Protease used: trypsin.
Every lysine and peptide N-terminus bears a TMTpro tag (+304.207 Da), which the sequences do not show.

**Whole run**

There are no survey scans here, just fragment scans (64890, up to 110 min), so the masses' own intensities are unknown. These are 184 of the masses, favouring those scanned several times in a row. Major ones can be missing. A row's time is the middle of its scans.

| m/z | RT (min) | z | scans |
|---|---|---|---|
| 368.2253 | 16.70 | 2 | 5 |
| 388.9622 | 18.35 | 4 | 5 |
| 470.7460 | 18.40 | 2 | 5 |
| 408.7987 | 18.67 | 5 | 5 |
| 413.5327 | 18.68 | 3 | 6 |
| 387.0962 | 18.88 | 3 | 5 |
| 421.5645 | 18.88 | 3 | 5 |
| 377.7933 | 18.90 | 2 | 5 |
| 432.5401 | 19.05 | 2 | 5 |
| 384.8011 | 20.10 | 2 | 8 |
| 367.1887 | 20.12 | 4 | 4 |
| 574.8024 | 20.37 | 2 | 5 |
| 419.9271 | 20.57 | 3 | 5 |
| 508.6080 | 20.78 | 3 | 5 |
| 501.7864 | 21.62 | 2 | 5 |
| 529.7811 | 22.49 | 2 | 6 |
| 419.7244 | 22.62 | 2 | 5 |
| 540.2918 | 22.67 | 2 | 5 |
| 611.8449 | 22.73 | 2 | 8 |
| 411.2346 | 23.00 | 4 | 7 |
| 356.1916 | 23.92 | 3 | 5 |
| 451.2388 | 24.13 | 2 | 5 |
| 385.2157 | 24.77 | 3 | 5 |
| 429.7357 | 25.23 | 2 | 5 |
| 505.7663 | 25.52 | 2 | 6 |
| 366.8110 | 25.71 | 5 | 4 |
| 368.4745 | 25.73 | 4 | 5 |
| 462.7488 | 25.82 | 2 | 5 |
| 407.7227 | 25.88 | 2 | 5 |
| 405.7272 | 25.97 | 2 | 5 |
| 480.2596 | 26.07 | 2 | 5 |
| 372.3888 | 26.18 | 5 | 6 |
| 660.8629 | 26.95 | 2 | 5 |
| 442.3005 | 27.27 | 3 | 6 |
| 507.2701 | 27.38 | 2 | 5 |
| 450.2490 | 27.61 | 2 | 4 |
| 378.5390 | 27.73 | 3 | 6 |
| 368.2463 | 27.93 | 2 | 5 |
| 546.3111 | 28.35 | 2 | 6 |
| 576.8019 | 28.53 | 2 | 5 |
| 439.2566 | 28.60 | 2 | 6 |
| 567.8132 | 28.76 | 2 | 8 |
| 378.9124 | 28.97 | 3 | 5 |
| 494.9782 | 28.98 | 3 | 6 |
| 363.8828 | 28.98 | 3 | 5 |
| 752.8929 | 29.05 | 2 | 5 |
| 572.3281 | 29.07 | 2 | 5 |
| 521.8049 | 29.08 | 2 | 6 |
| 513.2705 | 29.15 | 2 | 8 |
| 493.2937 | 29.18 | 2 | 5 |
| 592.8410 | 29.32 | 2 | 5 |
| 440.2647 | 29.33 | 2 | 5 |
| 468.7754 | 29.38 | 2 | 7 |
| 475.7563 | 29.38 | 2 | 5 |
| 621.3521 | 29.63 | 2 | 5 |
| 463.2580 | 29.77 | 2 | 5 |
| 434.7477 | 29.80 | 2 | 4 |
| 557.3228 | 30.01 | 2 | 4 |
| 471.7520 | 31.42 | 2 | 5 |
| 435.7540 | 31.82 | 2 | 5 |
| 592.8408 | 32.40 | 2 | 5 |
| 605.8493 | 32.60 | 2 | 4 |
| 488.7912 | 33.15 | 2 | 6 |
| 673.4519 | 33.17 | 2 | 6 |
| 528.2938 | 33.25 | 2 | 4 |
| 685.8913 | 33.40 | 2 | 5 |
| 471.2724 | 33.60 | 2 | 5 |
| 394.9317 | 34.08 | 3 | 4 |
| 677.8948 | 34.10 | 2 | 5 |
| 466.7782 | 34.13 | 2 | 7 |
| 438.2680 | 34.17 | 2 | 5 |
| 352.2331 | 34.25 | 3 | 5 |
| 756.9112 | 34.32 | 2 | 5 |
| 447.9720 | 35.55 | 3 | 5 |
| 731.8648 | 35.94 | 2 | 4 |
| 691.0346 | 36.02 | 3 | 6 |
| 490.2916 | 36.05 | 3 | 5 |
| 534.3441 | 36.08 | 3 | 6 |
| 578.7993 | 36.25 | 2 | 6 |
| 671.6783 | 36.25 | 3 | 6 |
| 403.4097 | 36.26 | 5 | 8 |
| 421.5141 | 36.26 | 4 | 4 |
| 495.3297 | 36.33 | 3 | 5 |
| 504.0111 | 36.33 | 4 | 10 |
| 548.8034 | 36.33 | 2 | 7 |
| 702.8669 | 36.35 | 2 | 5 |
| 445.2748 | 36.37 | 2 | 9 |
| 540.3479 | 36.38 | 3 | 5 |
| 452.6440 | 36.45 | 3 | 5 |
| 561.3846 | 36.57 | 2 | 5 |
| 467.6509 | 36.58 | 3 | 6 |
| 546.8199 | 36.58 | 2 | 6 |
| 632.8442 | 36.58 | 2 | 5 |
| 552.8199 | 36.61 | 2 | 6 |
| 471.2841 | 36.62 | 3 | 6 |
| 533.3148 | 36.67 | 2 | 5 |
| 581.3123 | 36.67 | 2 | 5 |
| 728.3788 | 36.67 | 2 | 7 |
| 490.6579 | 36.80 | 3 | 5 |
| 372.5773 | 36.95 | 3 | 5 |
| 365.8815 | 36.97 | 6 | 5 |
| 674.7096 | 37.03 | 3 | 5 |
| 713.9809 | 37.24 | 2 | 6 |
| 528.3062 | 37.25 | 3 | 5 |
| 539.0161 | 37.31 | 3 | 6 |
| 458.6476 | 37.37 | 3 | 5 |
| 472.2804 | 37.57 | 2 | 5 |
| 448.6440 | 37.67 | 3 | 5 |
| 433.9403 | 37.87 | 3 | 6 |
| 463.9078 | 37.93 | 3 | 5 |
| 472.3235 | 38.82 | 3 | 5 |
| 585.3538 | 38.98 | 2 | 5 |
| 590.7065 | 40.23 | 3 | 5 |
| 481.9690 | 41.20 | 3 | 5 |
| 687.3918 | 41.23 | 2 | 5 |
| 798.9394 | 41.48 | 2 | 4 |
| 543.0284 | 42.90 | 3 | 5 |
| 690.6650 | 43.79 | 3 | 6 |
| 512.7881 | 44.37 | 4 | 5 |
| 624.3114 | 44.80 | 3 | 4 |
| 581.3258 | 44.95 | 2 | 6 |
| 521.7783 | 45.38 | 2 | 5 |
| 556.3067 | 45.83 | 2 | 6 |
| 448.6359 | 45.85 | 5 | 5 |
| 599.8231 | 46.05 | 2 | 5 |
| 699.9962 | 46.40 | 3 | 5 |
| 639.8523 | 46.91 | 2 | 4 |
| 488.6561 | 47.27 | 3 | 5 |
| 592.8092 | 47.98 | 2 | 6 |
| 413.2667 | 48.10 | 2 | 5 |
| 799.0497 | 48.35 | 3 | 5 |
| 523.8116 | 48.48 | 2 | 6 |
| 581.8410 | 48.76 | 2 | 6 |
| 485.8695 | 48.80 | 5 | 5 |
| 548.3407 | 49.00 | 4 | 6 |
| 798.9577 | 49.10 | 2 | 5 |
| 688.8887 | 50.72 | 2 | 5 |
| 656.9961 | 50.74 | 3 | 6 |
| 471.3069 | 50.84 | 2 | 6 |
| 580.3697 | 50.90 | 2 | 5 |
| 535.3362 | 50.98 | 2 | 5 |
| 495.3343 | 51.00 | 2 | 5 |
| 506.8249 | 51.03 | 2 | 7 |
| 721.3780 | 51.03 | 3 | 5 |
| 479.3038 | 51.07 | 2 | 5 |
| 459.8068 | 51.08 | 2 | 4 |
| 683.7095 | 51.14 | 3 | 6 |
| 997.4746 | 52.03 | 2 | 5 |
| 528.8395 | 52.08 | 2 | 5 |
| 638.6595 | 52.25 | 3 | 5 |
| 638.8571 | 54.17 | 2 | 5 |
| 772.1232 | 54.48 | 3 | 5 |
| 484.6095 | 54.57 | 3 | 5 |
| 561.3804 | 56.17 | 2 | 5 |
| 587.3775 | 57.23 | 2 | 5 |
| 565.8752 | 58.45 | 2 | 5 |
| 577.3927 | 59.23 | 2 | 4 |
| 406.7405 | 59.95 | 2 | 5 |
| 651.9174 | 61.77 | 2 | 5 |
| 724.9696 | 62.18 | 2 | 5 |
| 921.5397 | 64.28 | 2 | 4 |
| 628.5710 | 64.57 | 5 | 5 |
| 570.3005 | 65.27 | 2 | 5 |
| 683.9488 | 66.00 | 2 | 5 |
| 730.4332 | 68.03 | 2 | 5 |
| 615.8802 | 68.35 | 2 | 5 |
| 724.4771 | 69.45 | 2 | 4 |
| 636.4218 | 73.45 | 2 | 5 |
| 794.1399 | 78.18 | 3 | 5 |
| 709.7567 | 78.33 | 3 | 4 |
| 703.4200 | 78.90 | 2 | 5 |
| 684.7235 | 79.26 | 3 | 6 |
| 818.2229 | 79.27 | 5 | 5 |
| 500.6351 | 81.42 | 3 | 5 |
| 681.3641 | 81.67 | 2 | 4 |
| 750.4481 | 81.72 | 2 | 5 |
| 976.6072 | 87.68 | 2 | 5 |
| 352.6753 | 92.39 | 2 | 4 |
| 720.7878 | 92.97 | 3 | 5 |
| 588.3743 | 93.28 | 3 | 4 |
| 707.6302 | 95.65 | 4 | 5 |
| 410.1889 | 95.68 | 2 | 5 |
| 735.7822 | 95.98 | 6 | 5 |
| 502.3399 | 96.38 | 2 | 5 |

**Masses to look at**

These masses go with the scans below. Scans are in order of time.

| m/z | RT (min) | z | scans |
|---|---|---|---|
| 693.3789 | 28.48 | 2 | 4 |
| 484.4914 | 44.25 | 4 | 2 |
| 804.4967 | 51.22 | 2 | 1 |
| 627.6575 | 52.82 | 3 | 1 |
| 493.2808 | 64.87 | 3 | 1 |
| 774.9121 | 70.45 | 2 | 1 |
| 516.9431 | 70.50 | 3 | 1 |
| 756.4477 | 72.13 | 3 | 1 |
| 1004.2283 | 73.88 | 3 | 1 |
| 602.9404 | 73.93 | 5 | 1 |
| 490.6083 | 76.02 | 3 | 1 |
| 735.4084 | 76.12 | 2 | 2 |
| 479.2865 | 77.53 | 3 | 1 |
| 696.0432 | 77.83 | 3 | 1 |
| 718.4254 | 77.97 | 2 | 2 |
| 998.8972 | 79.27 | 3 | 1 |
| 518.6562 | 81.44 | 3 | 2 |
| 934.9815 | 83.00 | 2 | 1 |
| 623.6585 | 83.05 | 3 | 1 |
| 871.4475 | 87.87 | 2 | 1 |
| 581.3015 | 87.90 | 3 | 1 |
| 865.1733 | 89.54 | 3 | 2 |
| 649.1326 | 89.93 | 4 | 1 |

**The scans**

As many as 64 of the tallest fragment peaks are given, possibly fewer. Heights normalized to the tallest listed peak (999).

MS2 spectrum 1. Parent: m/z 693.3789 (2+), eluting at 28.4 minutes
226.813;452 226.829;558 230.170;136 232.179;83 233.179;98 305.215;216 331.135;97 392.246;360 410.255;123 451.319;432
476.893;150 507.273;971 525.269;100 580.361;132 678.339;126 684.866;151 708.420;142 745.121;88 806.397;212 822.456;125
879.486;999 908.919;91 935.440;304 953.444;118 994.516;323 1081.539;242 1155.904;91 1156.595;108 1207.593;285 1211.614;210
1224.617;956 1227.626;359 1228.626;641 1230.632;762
Suggested sequence: SN(deam)GNQEK
Probability correct: 0.99
Could also be: none close
Assignments: y5 = 879.486, b2 = 507.273, y1 = 451.319, b1 = 392.246, y6 = 994.516, b6 = 935.440, intact tag = 305.215, b5 = 806.397, precursor-NH3²⁺ = 684.866, y3 = 708.420, y2 = 580.361, b4 = 678.339, y4 = 822.456

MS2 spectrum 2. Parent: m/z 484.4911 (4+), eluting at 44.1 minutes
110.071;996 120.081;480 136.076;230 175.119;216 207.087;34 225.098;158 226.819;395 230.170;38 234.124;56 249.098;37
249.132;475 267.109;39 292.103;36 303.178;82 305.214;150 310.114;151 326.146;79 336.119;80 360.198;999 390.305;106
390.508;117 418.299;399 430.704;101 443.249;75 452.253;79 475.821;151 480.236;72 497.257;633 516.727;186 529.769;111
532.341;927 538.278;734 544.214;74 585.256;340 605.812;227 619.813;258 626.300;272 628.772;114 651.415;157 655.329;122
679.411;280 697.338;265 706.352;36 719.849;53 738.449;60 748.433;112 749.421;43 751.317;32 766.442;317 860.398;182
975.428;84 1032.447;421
Suggested sequence: LNFSHGDYAEHGQR
Probability correct: 0.99
Could also be: none close
Assignments: y3 = 360.198, imm(H) = 110.071, b2 = 532.341, b7²⁺ = 538.278, y4 = 497.257, imm(F) = 120.081, y4²⁺ = 249.132, y9 = 1032.447, b1 = 418.299, y10²⁺ = 585.256, b4 = 766.442, b3 = 679.411, y5 = 626.300, y6 = 697.338, b8²⁺ = 619.813, imm(Y) = 136.076, y1 = 175.119, y9²⁺ = 516.727, y7 = 860.398, int(SH) = 225.098, a3 = 651.415, int(HGD) = 310.114, intact tag = 305.214, b9²⁺ = 655.329, y10³⁺ = 390.508, y11²⁺ = 628.772, b4-H2O = 748.433, b7-NH3²⁺ = 529.769, a1 = 390.305, y7²⁺ = 430.704, y8 = 975.428, y2 = 303.178, int(GDY) = 336.119, b5²⁺ = 452.253, b5-H2O²⁺ = 443.249, precursor-NH3⁴⁺ = 480.236, a4 = 738.449, b10²⁺ = 719.849, b4-NH3 = 749.421, int(EH) = 267.109, int(EH-H2O) = 249.098, int(SH-H2O) = 207.087

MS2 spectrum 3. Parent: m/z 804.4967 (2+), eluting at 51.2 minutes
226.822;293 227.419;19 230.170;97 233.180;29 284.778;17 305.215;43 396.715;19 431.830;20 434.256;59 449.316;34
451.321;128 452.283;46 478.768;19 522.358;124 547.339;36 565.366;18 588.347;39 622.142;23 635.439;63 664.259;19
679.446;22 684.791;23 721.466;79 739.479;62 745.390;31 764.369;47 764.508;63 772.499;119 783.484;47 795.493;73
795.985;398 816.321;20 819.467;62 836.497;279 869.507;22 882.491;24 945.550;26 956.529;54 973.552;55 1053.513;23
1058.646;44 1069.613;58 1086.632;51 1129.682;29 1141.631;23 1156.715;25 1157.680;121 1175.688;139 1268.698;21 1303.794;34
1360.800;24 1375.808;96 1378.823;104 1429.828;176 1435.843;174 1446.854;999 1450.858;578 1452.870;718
Suggested sequence: FIRDHIAK
Probability correct: 0.99
Could also be: none close
Assignments: precursor-NH3²⁺ = 795.985, b4 = 836.497, y1 = 451.321, y2 = 522.358, b7 = 1157.680, y4 = 772.499, b3 = 721.466, precursor-H2O²⁺ = 795.493, y3 = 635.439, b4-NH3 = 819.467, b6-NH3 = 1069.613, b5 = 973.552, b5-NH3 = 956.529, b6 = 1086.632, b1 = 452.283, a6 = 1058.646, intact tag = 305.215, a7 = 1129.682, y7 = 1156.715, y5-H2O = 869.507, b5-NH3²⁺ = 478.768, b2 = 565.366

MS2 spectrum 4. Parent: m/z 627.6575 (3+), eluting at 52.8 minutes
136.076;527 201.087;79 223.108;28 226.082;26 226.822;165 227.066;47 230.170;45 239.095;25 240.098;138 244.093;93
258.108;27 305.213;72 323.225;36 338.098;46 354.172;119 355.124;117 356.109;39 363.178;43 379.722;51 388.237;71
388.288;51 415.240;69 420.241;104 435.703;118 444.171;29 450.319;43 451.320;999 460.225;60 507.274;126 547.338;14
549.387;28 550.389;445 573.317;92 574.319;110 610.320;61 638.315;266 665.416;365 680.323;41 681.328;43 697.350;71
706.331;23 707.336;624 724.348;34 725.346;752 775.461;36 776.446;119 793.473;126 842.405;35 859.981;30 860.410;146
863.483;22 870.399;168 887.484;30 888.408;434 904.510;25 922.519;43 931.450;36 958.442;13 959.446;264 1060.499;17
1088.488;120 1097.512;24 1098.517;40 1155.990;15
Suggested sequence: DSMSYAEQDVK
Probability correct: 0.99
Could also be: none close
Assignments: y1 = 451.320, b4 = 725.346, b4-H2O = 707.336, imm(Y) = 136.076, y2 = 550.389, b5 = 888.408, y3 = 665.416, b3 = 638.315, b6 = 959.446, b5-H2O = 870.399, a5 = 860.410, int(EQ-H2O) = 240.098, y4 = 793.473, b2 = 507.274, b7 = 1088.488, y4-NH3 = 776.446, b1 = 420.241, int(QD) = 244.093, int(AE) = 201.087, intact tag = 305.213, a4 = 697.350, y4-H2O²⁺ = 388.237, a3 = 610.320, y5 = 922.519, a6 = 931.450, y4-H2O = 775.461, int(AEQD) = 444.171, int(EQ) = 258.108, y5-H2O = 904.510, a7 = 1060.499

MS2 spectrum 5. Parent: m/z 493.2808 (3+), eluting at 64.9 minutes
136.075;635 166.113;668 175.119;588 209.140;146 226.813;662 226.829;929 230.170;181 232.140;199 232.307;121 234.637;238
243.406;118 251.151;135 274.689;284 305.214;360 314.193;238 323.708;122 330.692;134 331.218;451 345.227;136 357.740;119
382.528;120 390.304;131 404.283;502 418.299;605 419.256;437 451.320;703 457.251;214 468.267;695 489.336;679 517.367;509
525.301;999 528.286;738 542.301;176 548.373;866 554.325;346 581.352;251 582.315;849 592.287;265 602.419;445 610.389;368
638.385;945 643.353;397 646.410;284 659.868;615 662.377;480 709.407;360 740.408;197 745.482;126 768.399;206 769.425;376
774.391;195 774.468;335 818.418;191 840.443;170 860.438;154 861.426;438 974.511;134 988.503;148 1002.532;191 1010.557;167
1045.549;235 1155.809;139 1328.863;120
Suggested sequence: YGLMQLHVGR
Probability correct: 0.99
Could also be: none close
Assignments: b2 = 525.301, b3 = 638.385, y4 = 468.267, imm(Y) = 136.075, y1 = 175.119, b9-H2O²⁺ = 643.353, b4 = 769.425, a3 = 610.389, intact tag = 305.214, y6 = 709.407, y5 = 581.352, y4²⁺ = 234.637, y2 = 232.140, y7 = 840.443, b6 = 1010.557

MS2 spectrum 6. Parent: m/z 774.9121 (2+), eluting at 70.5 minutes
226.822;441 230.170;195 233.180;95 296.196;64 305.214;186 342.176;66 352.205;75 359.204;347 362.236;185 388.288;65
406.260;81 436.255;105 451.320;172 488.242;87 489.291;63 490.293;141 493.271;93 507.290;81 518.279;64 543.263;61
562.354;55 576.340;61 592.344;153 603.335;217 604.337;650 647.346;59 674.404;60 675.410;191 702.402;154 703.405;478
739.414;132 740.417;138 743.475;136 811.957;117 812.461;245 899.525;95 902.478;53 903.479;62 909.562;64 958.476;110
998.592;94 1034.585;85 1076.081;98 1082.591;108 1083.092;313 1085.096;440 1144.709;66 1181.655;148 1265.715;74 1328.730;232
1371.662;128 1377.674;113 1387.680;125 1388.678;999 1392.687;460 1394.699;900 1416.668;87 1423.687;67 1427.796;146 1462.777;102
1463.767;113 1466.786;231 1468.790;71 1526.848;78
Suggested sequence: GMVFYTNLGSR
Probability correct: 0.90
Could also be: none close
Assignments: intact tag = 305.214, b1 = 362.236, b3 = 592.344, b4 = 739.414, b2 = 493.271, y6 = 647.346, b5 = 902.478

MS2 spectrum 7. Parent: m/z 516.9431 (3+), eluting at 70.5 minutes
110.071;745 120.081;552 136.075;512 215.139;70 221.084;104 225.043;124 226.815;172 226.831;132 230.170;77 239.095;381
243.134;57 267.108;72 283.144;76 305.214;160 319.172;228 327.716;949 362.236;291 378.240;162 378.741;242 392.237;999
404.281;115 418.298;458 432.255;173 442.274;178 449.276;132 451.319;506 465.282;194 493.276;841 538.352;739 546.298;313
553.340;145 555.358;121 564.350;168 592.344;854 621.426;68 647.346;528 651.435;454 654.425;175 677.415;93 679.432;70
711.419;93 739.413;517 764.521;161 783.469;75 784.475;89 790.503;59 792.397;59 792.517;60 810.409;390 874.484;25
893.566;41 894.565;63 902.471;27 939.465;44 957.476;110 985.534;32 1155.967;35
Same neutral mass as scan 6, at another charge and at about the same time. The peaks in common include scan 6's b1, b2, b3, b4, b5 and y6.
Suggested sequence: GMVFYTNLGSR
Probability correct: 0.99
Could also be: none close
Assignments: b3 = 592.344, b2 = 493.276, imm(F) = 120.081, y6 = 647.346, b4 = 739.413, imm(Y) = 136.075, y7 = 810.409, y5 = 546.298, b1 = 362.236, y3 = 319.172, a2 = 465.282, y4 = 432.255, a3 = 564.350, intact tag = 305.214, y8 = 957.476, a4 = 711.419, y7-H2O = 792.397, y8-H2O = 939.465, b5 = 902.471, a5 = 874.484
Probably mixed in: LVHEILSK (3+, m/z 516.33): y1 = 451.319, y2 = 538.352, y3 = 651.435, b3 = 654.425, y4 = 764.521, b4 = 783.469, y5 = 893.566

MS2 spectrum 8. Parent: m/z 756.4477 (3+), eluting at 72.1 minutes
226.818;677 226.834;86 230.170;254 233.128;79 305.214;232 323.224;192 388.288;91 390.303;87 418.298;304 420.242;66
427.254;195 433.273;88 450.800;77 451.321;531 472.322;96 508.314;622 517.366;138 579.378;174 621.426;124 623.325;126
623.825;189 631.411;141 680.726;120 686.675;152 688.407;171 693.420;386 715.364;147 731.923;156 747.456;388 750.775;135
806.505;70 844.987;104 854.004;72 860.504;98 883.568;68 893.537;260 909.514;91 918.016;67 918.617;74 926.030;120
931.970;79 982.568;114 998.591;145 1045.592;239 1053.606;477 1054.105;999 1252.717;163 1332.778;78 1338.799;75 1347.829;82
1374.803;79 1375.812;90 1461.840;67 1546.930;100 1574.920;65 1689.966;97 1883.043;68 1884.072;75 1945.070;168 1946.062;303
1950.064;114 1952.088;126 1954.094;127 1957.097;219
Suggested sequence: LVNLRDPYVSINQK
Probability correct: 0.99
Could also be: none close
Assignments: b6²⁺ = 508.314, y1 = 451.321, y3 = 693.420, b1 = 418.298, y5 = 893.537, intact tag = 305.214, y2 = 579.378, y8 = 1252.717, b6-NH3 = 998.591, b3 = 631.411, b2 = 517.366, precursor-NH3³⁺ = 750.775, b12²⁺ = 844.987, a11 = 1546.930, b9+i = 1375.812, a1 = 390.303, b9 = 1374.803, b5²⁺ = 450.800, y4 = 806.505, b5-NH3 = 883.568, b10 = 1461.840, b11 = 1574.920

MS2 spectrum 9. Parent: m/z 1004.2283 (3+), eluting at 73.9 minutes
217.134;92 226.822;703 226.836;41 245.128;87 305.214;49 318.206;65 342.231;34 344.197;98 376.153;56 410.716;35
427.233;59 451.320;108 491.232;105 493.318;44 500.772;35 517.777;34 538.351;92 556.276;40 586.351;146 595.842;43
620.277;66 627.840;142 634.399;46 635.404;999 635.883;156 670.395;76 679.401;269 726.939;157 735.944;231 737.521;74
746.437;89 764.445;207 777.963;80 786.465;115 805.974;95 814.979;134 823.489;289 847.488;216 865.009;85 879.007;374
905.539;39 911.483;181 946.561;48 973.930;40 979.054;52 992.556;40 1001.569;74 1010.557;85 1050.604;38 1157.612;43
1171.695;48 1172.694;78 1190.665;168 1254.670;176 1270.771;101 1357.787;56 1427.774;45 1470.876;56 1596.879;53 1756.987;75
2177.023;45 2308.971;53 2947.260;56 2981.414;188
Suggested sequence: KFTGEVSLTGQPFVM(ox)EPSK
Probability correct: 0.99
Could also be: none close
Assignments: y3 = 635.404, b11²⁺ = 879.007, b7²⁺ = 679.401, b8²⁺ = 735.944, y5-CH4SO = 847.488, y4 = 764.445, y5 = 911.483, y8 = 1254.670, y8-CH4SO = 1190.665, b8-H2O²⁺ = 726.939, b6²⁺ = 635.883, b5²⁺ = 586.351, y8²⁺ = 627.840, b10²⁺ = 814.979, b9²⁺ = 786.465, y1 = 451.320, int(PFVM(ox)) = 491.232, b6 = 1270.771, int(PFV) = 344.197, b10-H2O²⁺ = 805.974, int(PF-CO) = 217.134, y2 = 538.351, y4-H2O = 746.437, int(PF) = 245.128, y6 = 1010.557, b9-NH3²⁺ = 777.963, b7-H2O²⁺ = 670.395, b11 = 1756.987, b1 = 737.521, int(PFVM(ox)E) = 620.277, y3²⁺ = 318.206, b7 = 1357.787, b8 = 1470.876, int(VM(ox)E) = 376.153, intact tag = 305.214, b5 = 1171.695, b3²⁺ = 493.318, y7 = 1157.612, y8-CH4SO²⁺ = 595.842, b14²⁺ = 1050.604

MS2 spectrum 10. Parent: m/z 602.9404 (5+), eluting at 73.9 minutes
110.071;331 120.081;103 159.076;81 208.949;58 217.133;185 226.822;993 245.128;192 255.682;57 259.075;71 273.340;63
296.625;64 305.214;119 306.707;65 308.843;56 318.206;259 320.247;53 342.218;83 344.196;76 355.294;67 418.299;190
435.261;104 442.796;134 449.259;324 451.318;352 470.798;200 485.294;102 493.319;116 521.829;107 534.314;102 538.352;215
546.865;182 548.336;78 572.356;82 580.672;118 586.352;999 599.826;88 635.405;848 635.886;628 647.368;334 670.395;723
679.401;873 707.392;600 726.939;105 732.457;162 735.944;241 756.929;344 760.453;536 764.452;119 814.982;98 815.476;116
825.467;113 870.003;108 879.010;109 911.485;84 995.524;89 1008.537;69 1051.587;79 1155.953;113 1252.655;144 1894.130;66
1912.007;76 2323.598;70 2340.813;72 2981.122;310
The same neutral mass as scan 9, at another charge and at about the same time. Shared peaks include that scan's b10²⁺, b11²⁺, y1, y2, y3, y3²⁺, y4 and y5.
Suggested sequence: KFTGEVSLTGQPFVM(ox)EPSK
Probability correct: 0.99
Could also be: none close
Assignments: b5²⁺ = 586.352, b7²⁺ = 679.401, y3 = 635.405, b7-H2O²⁺ = 670.395, b6²⁺ = 635.886, y1 = 451.318, y3²⁺ = 318.206, b8²⁺ = 735.944, y2 = 538.352, int(PF) = 245.128, int(PF-CO) = 217.133, b2²⁺ = 442.796, intact tag = 305.214, y4 = 764.452, b3²⁺ = 493.319, b11²⁺ = 879.010, b11-H2O²⁺ = 870.003, b4²⁺ = 521.829, b8-H2O²⁺ = 726.939, imm(F) = 120.081, b10²⁺ = 814.982, y5 = 911.485, int(TG) = 159.076, int(PFV) = 344.196

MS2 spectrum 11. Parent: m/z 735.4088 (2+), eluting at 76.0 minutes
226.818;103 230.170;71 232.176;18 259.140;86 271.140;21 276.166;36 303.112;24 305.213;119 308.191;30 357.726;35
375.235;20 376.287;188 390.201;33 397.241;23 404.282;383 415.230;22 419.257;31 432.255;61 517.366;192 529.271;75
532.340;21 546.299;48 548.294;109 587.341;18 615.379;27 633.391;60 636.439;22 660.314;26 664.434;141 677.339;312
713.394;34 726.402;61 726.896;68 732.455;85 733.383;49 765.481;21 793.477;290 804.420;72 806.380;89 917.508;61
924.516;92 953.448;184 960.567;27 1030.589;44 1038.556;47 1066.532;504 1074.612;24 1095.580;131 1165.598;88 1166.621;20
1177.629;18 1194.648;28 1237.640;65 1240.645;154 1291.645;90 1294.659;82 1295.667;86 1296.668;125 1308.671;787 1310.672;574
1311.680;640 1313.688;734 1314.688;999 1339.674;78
Suggested sequence: VLFEMNGVTR
Probability correct: 0.99
Could also be: none close
Assignments: y9 = 1066.532, b1 = 404.282, y6 = 677.339, b4 = 793.477, b2 = 517.366, a1 = 376.287, y8 = 953.448, b3 = 664.434, b7 = 1095.580, intact tag = 305.213, b5 = 924.516, y7 = 806.380, y2-NH3 = 259.140, y5-NH3 = 529.271, precursor-NH3²⁺ = 726.896, y4 = 432.255, precursor-H2O²⁺ = 726.402, y5 = 546.299, b6 = 1038.556, y2 = 276.166, int(LFE) = 390.201, b8 = 1194.648, y6-NH3 = 660.314, int(MNG) = 303.112, y4-NH3 = 415.230, a3 = 636.439, a4 = 765.481, int(NGV) = 271.140, y3 = 375.235, b8-NH3 = 1177.629
Probably mixed in: NLTVLDNVLIAGHQHVR (3+, m/z 735.09): b2 = 532.340, b3 = 633.391, b4 = 732.455, y6 = 733.383, y7 = 804.420, y8 = 917.508, b6 = 960.567, y9 = 1030.589, b7 = 1074.612

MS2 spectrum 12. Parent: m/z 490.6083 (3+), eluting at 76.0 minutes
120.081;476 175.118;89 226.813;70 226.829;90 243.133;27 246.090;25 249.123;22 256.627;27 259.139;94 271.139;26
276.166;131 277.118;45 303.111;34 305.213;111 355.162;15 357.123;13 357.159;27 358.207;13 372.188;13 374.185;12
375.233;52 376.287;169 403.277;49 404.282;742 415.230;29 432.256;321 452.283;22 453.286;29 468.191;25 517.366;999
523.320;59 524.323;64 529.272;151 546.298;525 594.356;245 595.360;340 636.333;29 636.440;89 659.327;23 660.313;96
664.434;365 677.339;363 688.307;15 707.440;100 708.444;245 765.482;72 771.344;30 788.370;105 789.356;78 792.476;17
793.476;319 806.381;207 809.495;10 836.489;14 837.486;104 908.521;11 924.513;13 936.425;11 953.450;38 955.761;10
The same neutral mass as scan 11, in a different charge state and at about the same time. Shared peaks include scan 11's b5, y2, y3, y4, y5, y6, y7 and y8.
Suggested sequence: VLFEMNGVTR
Probability correct: 0.99
Could also be: none close
Assignments: b2 = 517.366, b1 = 404.282, y5 = 546.298, imm(F) = 120.081, b3 = 664.434, y6 = 677.339, y4 = 432.256, b4 = 793.476, y7 = 806.381, a1 = 376.287, y5-NH3 = 529.272, y2 = 276.166, intact tag = 305.213, y7-H2O = 788.370, y6-NH3 = 660.313, y2-NH3 = 259.139, a3 = 636.440, y1 = 175.118, y7-NH3 = 789.356, a4 = 765.482, y3 = 375.233, int(FE) = 277.118, y8 = 953.450, int(MNG) = 303.111, y4-NH3 = 415.230, int(NGV) = 271.139, int(MN) = 246.090, y6-H2O = 659.327, int(FE-CO) = 249.123, y3-NH3 = 358.207, int(NGVT) = 372.188, b5 = 924.513, y8-NH3 = 936.425

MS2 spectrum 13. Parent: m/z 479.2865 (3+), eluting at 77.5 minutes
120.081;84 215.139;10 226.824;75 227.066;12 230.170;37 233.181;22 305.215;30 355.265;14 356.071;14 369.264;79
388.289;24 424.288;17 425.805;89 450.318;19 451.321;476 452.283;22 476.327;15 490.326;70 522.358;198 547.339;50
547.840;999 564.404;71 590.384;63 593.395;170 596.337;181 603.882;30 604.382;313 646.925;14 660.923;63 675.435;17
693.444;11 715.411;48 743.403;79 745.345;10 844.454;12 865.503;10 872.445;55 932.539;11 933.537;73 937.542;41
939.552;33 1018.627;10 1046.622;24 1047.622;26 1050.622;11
Suggested sequence: FSGFELK
Probability correct: 0.98
Could also be: none close
Assignments: y1 = 451.321, b3 = 596.337, imm(F) = 120.081, b4 = 743.403, y2 = 564.404, b5 = 872.445, a4 = 715.411, intact tag = 305.215, b1 = 452.283, y3-H2O = 675.435, a1 = 424.288, a5 = 844.454, y3 = 693.444

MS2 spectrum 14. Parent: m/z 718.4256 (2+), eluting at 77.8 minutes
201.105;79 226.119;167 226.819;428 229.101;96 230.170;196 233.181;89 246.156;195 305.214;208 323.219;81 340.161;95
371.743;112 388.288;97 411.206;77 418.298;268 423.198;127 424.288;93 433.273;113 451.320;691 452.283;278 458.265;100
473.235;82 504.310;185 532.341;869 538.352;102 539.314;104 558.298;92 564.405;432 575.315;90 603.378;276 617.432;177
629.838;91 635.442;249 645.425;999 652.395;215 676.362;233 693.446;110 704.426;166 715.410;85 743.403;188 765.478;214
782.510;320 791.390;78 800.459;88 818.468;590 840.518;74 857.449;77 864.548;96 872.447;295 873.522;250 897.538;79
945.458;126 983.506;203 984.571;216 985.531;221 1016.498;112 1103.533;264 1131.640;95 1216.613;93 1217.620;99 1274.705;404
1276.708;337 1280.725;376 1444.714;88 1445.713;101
The same neutral mass as scan 13, at another charge and at about the same time. The peaks in common include that scan's b1, b4, b5, y1, y2 and y3.
Suggested sequence: FSGFELK
Probability correct: 0.99
Could also be: none close
Assignments: y1 = 451.320, y2 = 564.405, b5 = 872.447, b1 = 452.283, b6 = 985.531, y6 = 984.571, intact tag = 305.214, b4 = 743.403, y3 = 693.446, b2 = 539.314, a1 = 424.288, a4 = 715.410, y5 = 897.538, y4 = 840.518

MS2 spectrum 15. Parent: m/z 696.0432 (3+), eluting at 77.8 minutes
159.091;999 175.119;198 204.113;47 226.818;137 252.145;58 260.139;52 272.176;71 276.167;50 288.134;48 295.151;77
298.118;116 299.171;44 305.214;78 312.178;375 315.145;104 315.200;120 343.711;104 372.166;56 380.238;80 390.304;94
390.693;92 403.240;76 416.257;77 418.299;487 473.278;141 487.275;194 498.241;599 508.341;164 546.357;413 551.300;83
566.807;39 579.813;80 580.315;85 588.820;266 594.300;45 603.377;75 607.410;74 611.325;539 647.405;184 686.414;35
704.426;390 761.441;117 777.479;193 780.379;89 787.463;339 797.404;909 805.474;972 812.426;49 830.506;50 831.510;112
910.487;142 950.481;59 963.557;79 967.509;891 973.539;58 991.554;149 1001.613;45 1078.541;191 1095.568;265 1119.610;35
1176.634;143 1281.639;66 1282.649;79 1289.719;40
Suggested sequence: IQTGTWQGIWLGEHR
Probability correct: 0.99
Could also be: none close
Assignments: imm(W) = 159.091, b5 = 805.474, y6 = 797.404, y8 = 967.509, y4 = 498.241, y5 = 611.325, b1 = 418.299, b2 = 546.357, b4 = 704.426, y2 = 312.178, b5-H2O = 787.463, y9 = 1095.568, y1 = 175.119, a5 = 777.479, y9-NH3 = 1078.541, b3 = 647.405, b6 = 991.554, b8 = 1176.634, y7 = 910.487, int(WQ) = 315.145, a1 = 390.304, y6-NH3²⁺ = 390.693, y6-NH3 = 780.379, y10+i = 1282.649, a6 = 963.557, intact tag = 305.214, y2-NH3 = 295.151, y10 = 1281.639, y8-NH3 = 950.481, b6-H2O = 973.539, int(WQG) = 372.166, int(TW-CO) = 260.139, int(TW) = 288.134, y5-NH3 = 594.300, int(QGI) = 299.171, b9 = 1289.719, b7 = 1119.610, b4-H2O = 686.414

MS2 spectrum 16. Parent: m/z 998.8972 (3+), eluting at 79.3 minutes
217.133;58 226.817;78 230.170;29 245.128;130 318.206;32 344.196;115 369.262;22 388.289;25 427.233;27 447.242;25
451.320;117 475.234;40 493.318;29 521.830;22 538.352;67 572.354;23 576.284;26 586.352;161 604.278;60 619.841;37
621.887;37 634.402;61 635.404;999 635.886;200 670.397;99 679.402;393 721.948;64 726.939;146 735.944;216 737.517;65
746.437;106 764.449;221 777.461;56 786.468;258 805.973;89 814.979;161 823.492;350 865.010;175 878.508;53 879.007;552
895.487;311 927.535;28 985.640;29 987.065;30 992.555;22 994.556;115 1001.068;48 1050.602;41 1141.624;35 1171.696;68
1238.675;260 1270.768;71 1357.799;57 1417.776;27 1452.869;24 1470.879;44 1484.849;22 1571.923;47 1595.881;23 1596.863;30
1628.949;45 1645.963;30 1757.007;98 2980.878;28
Compared with scan 9, this peptide measures about 15.99 Da lighter. Recurring here: scan 9's b11, b11²⁺, b14²⁺, y1, y2, y3, y3²⁺ and y4. Moved by the same mass, divided by the ion's charge: that scan's y5 to 895.487, y6 to 994.556, y7 to 1141.624, y8 to 1238.675, y8²⁺ to 619.841.
Suggested sequence: KFTGEVSLTGQPFVMEPSK
Probability correct: 0.99
Could also be: none close
Assignments: y3 = 635.404, b11²⁺ = 879.007, b7²⁺ = 679.402, y5 = 895.487, y8 = 1238.675, b9²⁺ = 786.468, y4 = 764.449, b8²⁺ = 735.944, b6²⁺ = 635.886, b10²⁺ = 814.979, b5²⁺ = 586.352, b8-H2O²⁺ = 726.939, int(PF) = 245.128, y1 = 451.320, y6 = 994.556, int(PFV) = 344.196, y4-H2O = 746.437, b7-H2O²⁺ = 670.397, b11 = 1757.007, b10-H2O²⁺ = 805.973, b6 = 1270.768, b5 = 1171.696, y2 = 538.352, b1 = 737.517, int(PFVME) = 604.278, int(PF-CO) = 217.133, b7 = 1357.799, b9-H2O²⁺ = 777.461, b13²⁺ = 1001.068, b9 = 1571.923, b10 = 1628.949, b8 = 1470.879, b14²⁺ = 1050.602, int(PFVM) = 475.234, y8²⁺ = 619.841, y7 = 1141.624, y3²⁺ = 318.206, b3 = 985.640, b3²⁺ = 493.318, b12²⁺ = 927.535, b8-H2O = 1452.869, b1²⁺ = 369.262, b4²⁺ = 521.830, b13-NH3²⁺ = 992.555

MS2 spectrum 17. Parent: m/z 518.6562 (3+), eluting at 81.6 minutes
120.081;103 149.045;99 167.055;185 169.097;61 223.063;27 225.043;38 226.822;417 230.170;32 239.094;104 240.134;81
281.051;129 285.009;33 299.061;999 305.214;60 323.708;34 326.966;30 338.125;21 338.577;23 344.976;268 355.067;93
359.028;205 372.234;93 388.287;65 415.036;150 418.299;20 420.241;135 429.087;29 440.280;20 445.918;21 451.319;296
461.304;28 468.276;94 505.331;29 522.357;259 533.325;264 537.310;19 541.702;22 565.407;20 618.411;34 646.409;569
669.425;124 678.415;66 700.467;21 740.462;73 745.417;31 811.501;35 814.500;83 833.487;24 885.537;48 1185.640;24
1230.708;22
Suggested sequence: N(deam)LLPAAFAK
Probability correct: 0.99
Could also be: none close
Assignments: b3 = 646.409, y1 = 451.319, b2 = 533.325, y2 = 522.357, b1 = 420.241, y3 = 669.425, imm(F) = 120.081, b5 = 814.500, int(PAA) = 240.134, y4 = 740.462, intact tag = 305.214, b6 = 885.537, y5 = 811.501, a3 = 618.411, a2 = 505.331

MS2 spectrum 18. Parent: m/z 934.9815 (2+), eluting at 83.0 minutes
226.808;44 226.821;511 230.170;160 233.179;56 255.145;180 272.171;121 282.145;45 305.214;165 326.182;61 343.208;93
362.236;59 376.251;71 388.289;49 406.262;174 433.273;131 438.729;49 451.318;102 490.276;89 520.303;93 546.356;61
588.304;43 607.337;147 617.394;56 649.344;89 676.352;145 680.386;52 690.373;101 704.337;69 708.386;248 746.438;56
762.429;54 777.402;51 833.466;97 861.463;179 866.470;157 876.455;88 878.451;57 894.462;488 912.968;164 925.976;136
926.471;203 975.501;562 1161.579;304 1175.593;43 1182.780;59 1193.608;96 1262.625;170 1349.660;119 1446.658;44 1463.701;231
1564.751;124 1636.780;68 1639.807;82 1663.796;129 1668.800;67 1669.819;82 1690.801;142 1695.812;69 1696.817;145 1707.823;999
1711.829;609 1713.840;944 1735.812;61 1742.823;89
Suggested sequence: TNSTWPTTWFAPR
Probability correct: 0.99
Could also be: none close
Assignments: y8 = 975.501, b5 = 894.462, y9 = 1161.579, b4 = 708.386, y12 = 1463.701, precursor-NH3²⁺ = 926.471, y2-NH3 = 255.145, b1 = 406.262, y10 = 1262.625, intact tag = 305.214, a5 = 866.470, b3 = 607.337, y5 = 676.352, precursor-H2O²⁺ = 925.976, y2 = 272.171, y11 = 1349.660, b4-H2O = 690.373, b8 = 1193.608, b2 = 520.303, y3 = 343.208, y4 = 490.276, b5-H2O = 876.455, int(PTTWFA) = 704.337, y3-NH3 = 326.182, y7 = 878.451, a4 = 680.386, y6 = 777.402, b8-H2O = 1175.593

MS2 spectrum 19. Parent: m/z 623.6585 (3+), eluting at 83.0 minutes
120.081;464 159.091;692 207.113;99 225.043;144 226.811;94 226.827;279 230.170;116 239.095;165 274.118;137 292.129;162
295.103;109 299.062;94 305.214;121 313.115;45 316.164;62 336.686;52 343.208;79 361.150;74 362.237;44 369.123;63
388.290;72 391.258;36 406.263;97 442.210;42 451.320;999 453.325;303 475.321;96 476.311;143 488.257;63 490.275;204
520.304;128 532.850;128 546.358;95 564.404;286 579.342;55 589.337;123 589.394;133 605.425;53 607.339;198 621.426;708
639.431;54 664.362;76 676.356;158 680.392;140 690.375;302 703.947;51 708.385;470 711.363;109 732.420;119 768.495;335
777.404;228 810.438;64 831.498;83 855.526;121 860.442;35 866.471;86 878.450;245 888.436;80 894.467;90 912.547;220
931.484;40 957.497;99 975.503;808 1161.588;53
The same neutral mass as scan 18, at another charge and at about the same time. Recurring here: scan 18's b5, y3, y4, y5, y6, y7, y8 and y9.
Suggested sequence: TNSTWPTTWFAPR
Probability correct: 0.99
Could also be: none close
Assignments: y8 = 975.503, imm(W) = 159.091, b4 = 708.385, imm(F) = 120.081, b4-H2O = 690.375, y7 = 878.450, y6 = 777.404, y4 = 490.275, b3 = 607.339, y5 = 676.356, a4 = 680.392, b2 = 520.304, intact tag = 305.214, y8-H2O = 957.497, b1 = 406.263, b5 = 894.467, a5 = 866.471, y3 = 343.208, y8²⁺ = 488.257, int(FAP) = 316.164, a3 = 579.342, y9 = 1161.588, y7-H2O = 860.442

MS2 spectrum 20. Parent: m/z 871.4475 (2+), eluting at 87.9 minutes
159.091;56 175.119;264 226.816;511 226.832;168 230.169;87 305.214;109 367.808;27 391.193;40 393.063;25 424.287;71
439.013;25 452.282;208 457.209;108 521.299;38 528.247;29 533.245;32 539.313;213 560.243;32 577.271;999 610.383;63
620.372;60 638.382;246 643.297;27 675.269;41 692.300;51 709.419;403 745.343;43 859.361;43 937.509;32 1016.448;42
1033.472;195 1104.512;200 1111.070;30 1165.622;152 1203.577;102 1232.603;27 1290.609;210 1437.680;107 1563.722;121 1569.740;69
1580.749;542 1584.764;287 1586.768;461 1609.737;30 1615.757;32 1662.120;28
Suggested sequence: FSVAPMLDWTDR
Probability correct: 0.99
Could also be: none close
Assignments: y4 = 577.271, b4 = 709.419, y1 = 175.119, b3 = 638.382, b2 = 539.313, y11 = 1290.609, b1 = 452.282, y9 = 1104.512, y8 = 1033.472, b8 = 1165.622, intact tag = 305.214, int(PMLD) = 457.209, y10 = 1203.577, a1 = 424.287, a3 = 610.383, b3-H2O = 620.372, imm(W) = 159.091, y5 = 692.300, y8-NH3 = 1016.448, y5-NH3 = 675.269, y3 = 391.193, b2-H2O = 521.299, b6 = 937.509, y4-NH3 = 560.243

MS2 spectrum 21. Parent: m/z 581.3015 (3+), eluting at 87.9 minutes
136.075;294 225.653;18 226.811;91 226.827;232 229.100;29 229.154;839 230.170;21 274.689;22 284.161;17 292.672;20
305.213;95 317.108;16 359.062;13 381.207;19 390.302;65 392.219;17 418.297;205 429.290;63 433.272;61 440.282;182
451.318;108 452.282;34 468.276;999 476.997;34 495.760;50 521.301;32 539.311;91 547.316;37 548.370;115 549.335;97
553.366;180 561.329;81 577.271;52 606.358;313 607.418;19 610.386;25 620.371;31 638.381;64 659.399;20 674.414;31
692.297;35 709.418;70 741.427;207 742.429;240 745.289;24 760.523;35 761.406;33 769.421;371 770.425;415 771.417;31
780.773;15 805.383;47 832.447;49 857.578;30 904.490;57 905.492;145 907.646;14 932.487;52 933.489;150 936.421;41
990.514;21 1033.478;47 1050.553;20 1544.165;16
The same neutral mass as scan 20, at another charge and at about the same time. The peaks in common include that scan's b1, b2, b3, b4, y4, y5 and y8.
Suggested sequence: FSVAPMLDWTDR
Probability correct: 0.90
Could also be: none close
Assignments: intact tag = 305.213, b2 = 539.311, b4 = 709.418, b3 = 638.381, y4 = 577.271, y8 = 1033.478, y6 = 805.383, y7 = 936.421, y5 = 692.297, b1 = 452.282, b2-H2O = 521.301, b3-H2O = 620.371, a3 = 610.386
Probably mixed in: NQVDAFALTSLPPVIK (4+, m/z 581.10): y1 = 451.318, b2 = 547.316, y4 = 760.523, b4 = 761.406, b5 = 832.447, y5 = 857.578, b7 = 1050.553

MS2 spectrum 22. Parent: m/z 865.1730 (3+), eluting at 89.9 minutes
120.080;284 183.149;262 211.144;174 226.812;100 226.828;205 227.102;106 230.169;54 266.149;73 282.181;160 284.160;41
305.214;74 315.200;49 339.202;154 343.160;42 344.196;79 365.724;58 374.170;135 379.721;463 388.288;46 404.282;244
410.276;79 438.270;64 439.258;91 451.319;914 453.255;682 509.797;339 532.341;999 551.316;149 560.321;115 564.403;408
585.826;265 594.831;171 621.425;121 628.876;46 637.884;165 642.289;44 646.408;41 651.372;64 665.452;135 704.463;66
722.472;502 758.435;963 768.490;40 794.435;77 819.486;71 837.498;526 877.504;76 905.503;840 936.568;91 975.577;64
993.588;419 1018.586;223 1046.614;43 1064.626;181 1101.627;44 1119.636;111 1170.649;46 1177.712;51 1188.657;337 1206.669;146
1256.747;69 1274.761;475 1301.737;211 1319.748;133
Suggested sequence: VQPEFLTSLPIAGVDGTLK
Probability correct: 0.99
Could also be: none close
Assignments: b2 = 532.341, b4 = 758.435, y1 = 451.319, b5 = 905.503, y5 = 837.498, y4 = 722.472, y10 = 1274.761, y7 = 993.588, y2 = 564.403, b8-H2O = 1188.657, imm(F) = 120.080, int(LP-CO) = 183.149, b1 = 404.282, b6 = 1018.586, b9-H2O = 1301.737, y8 = 1064.626, int(LP) = 211.144, y10²⁺ = 637.884, int(PIA) = 282.181, int(PIAG) = 339.202, b8 = 1206.669, y3 = 665.452, int(PEF) = 374.170, b9 = 1319.748, b7 = 1119.636, int(PE) = 227.102, y6 = 936.568, a5 = 877.504, intact tag = 305.214, y5-H2O = 819.486, y10-H2O = 1256.747, y4-H2O = 704.463, y7-H2O = 975.577, int(PIAGV) = 438.270, y9 = 1177.712, y10-H2O²⁺ = 628.876, b7-H2O = 1101.627, y8-H2O = 1046.614, int(AGVD) = 343.160

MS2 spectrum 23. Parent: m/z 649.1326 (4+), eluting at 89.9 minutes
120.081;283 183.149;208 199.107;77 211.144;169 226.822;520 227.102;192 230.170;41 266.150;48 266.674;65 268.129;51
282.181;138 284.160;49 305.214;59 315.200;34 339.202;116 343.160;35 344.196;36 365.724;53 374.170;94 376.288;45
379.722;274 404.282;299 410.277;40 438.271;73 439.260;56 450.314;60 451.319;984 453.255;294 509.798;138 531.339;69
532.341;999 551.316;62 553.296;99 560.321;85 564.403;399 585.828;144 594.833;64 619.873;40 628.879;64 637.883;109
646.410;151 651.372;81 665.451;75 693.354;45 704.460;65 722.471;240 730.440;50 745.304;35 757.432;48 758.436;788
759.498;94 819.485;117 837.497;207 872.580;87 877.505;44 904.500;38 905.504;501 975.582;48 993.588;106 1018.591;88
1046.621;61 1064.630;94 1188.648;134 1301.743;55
Same neutral mass as scan 22, at another charge and at about the same time. Shared peaks include scan 22's y1, y2, y3, y4, y5, y7, y8 and y10²⁺.
Suggested sequence: VQPEFLTSLPIAGVDGTLK
Probability correct: 0.99
Could also be: none close
Assignments: b2 = 532.341, y1 = 451.319, b4 = 758.436, b5 = 905.504, y2 = 564.403, b1 = 404.282, imm(F) = 120.081, y4 = 722.471, int(LP-CO) = 183.149, y5 = 837.497, int(PE) = 227.102, int(LP) = 211.144, int(PIA) = 282.181, b8-H2O = 1188.648, y5-H2O = 819.485, int(PIAG) = 339.202, y10²⁺ = 637.883, y7 = 993.588, int(PIAGVD) = 553.296, y8 = 1064.630, int(PEF) = 374.170, b6 = 1018.591, int(PE-CO) = 199.107, y3 = 665.451, int(PIAGV) = 438.271, y4-H2O = 704.460, y10-H2O²⁺ = 628.879, y8-H2O = 1046.621, intact tag = 305.214, b9-H2O = 1301.743, a4 = 730.440, y7-H2O = 975.582, a1 = 376.288, a5 = 877.505, int(AGVD) = 343.160

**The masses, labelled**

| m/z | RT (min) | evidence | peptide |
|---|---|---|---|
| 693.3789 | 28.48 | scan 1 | SN(deam)GNQEK |
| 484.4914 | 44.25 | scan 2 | LNFSHGDYAEHGQR |
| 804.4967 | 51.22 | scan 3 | FIRDHIAK |
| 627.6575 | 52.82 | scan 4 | DSMSYAEQDVK |
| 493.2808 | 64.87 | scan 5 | YGLMQLHVGR |
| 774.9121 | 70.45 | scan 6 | GMVFYTNLGSR |
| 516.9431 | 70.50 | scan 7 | GMVFYTNLGSR |
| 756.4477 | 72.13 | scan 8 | LVNLRDPYVSINQK |
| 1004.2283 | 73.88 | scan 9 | KFTGEVSLTGQPFVM(ox)EPSK |
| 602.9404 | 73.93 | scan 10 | KFTGEVSLTGQPFVM(ox)EPSK |
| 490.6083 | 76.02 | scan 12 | VLFEMNGVTR |
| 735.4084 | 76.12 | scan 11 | VLFEMNGVTR |
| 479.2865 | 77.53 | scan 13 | FSGFELK |
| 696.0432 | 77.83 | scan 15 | IQTGTWQGIWLGEHR |
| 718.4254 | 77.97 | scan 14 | FSGFELK |
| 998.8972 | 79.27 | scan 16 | KFTGEVSLTGQPFVMEPSK |
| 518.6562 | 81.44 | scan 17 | N(deam)LLPAAFAK |
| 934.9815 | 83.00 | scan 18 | TNSTWPTTWFAPR |
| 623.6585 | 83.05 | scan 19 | TNSTWPTTWFAPR |
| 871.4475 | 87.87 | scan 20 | FSVAPMLDWTDR |
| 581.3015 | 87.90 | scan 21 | FSVAPMLDWTDR |
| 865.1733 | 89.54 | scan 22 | VQPEFLTSLPIAGVDGTLK |
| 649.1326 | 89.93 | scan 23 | VQPEFLTSLPIAGVDGTLK |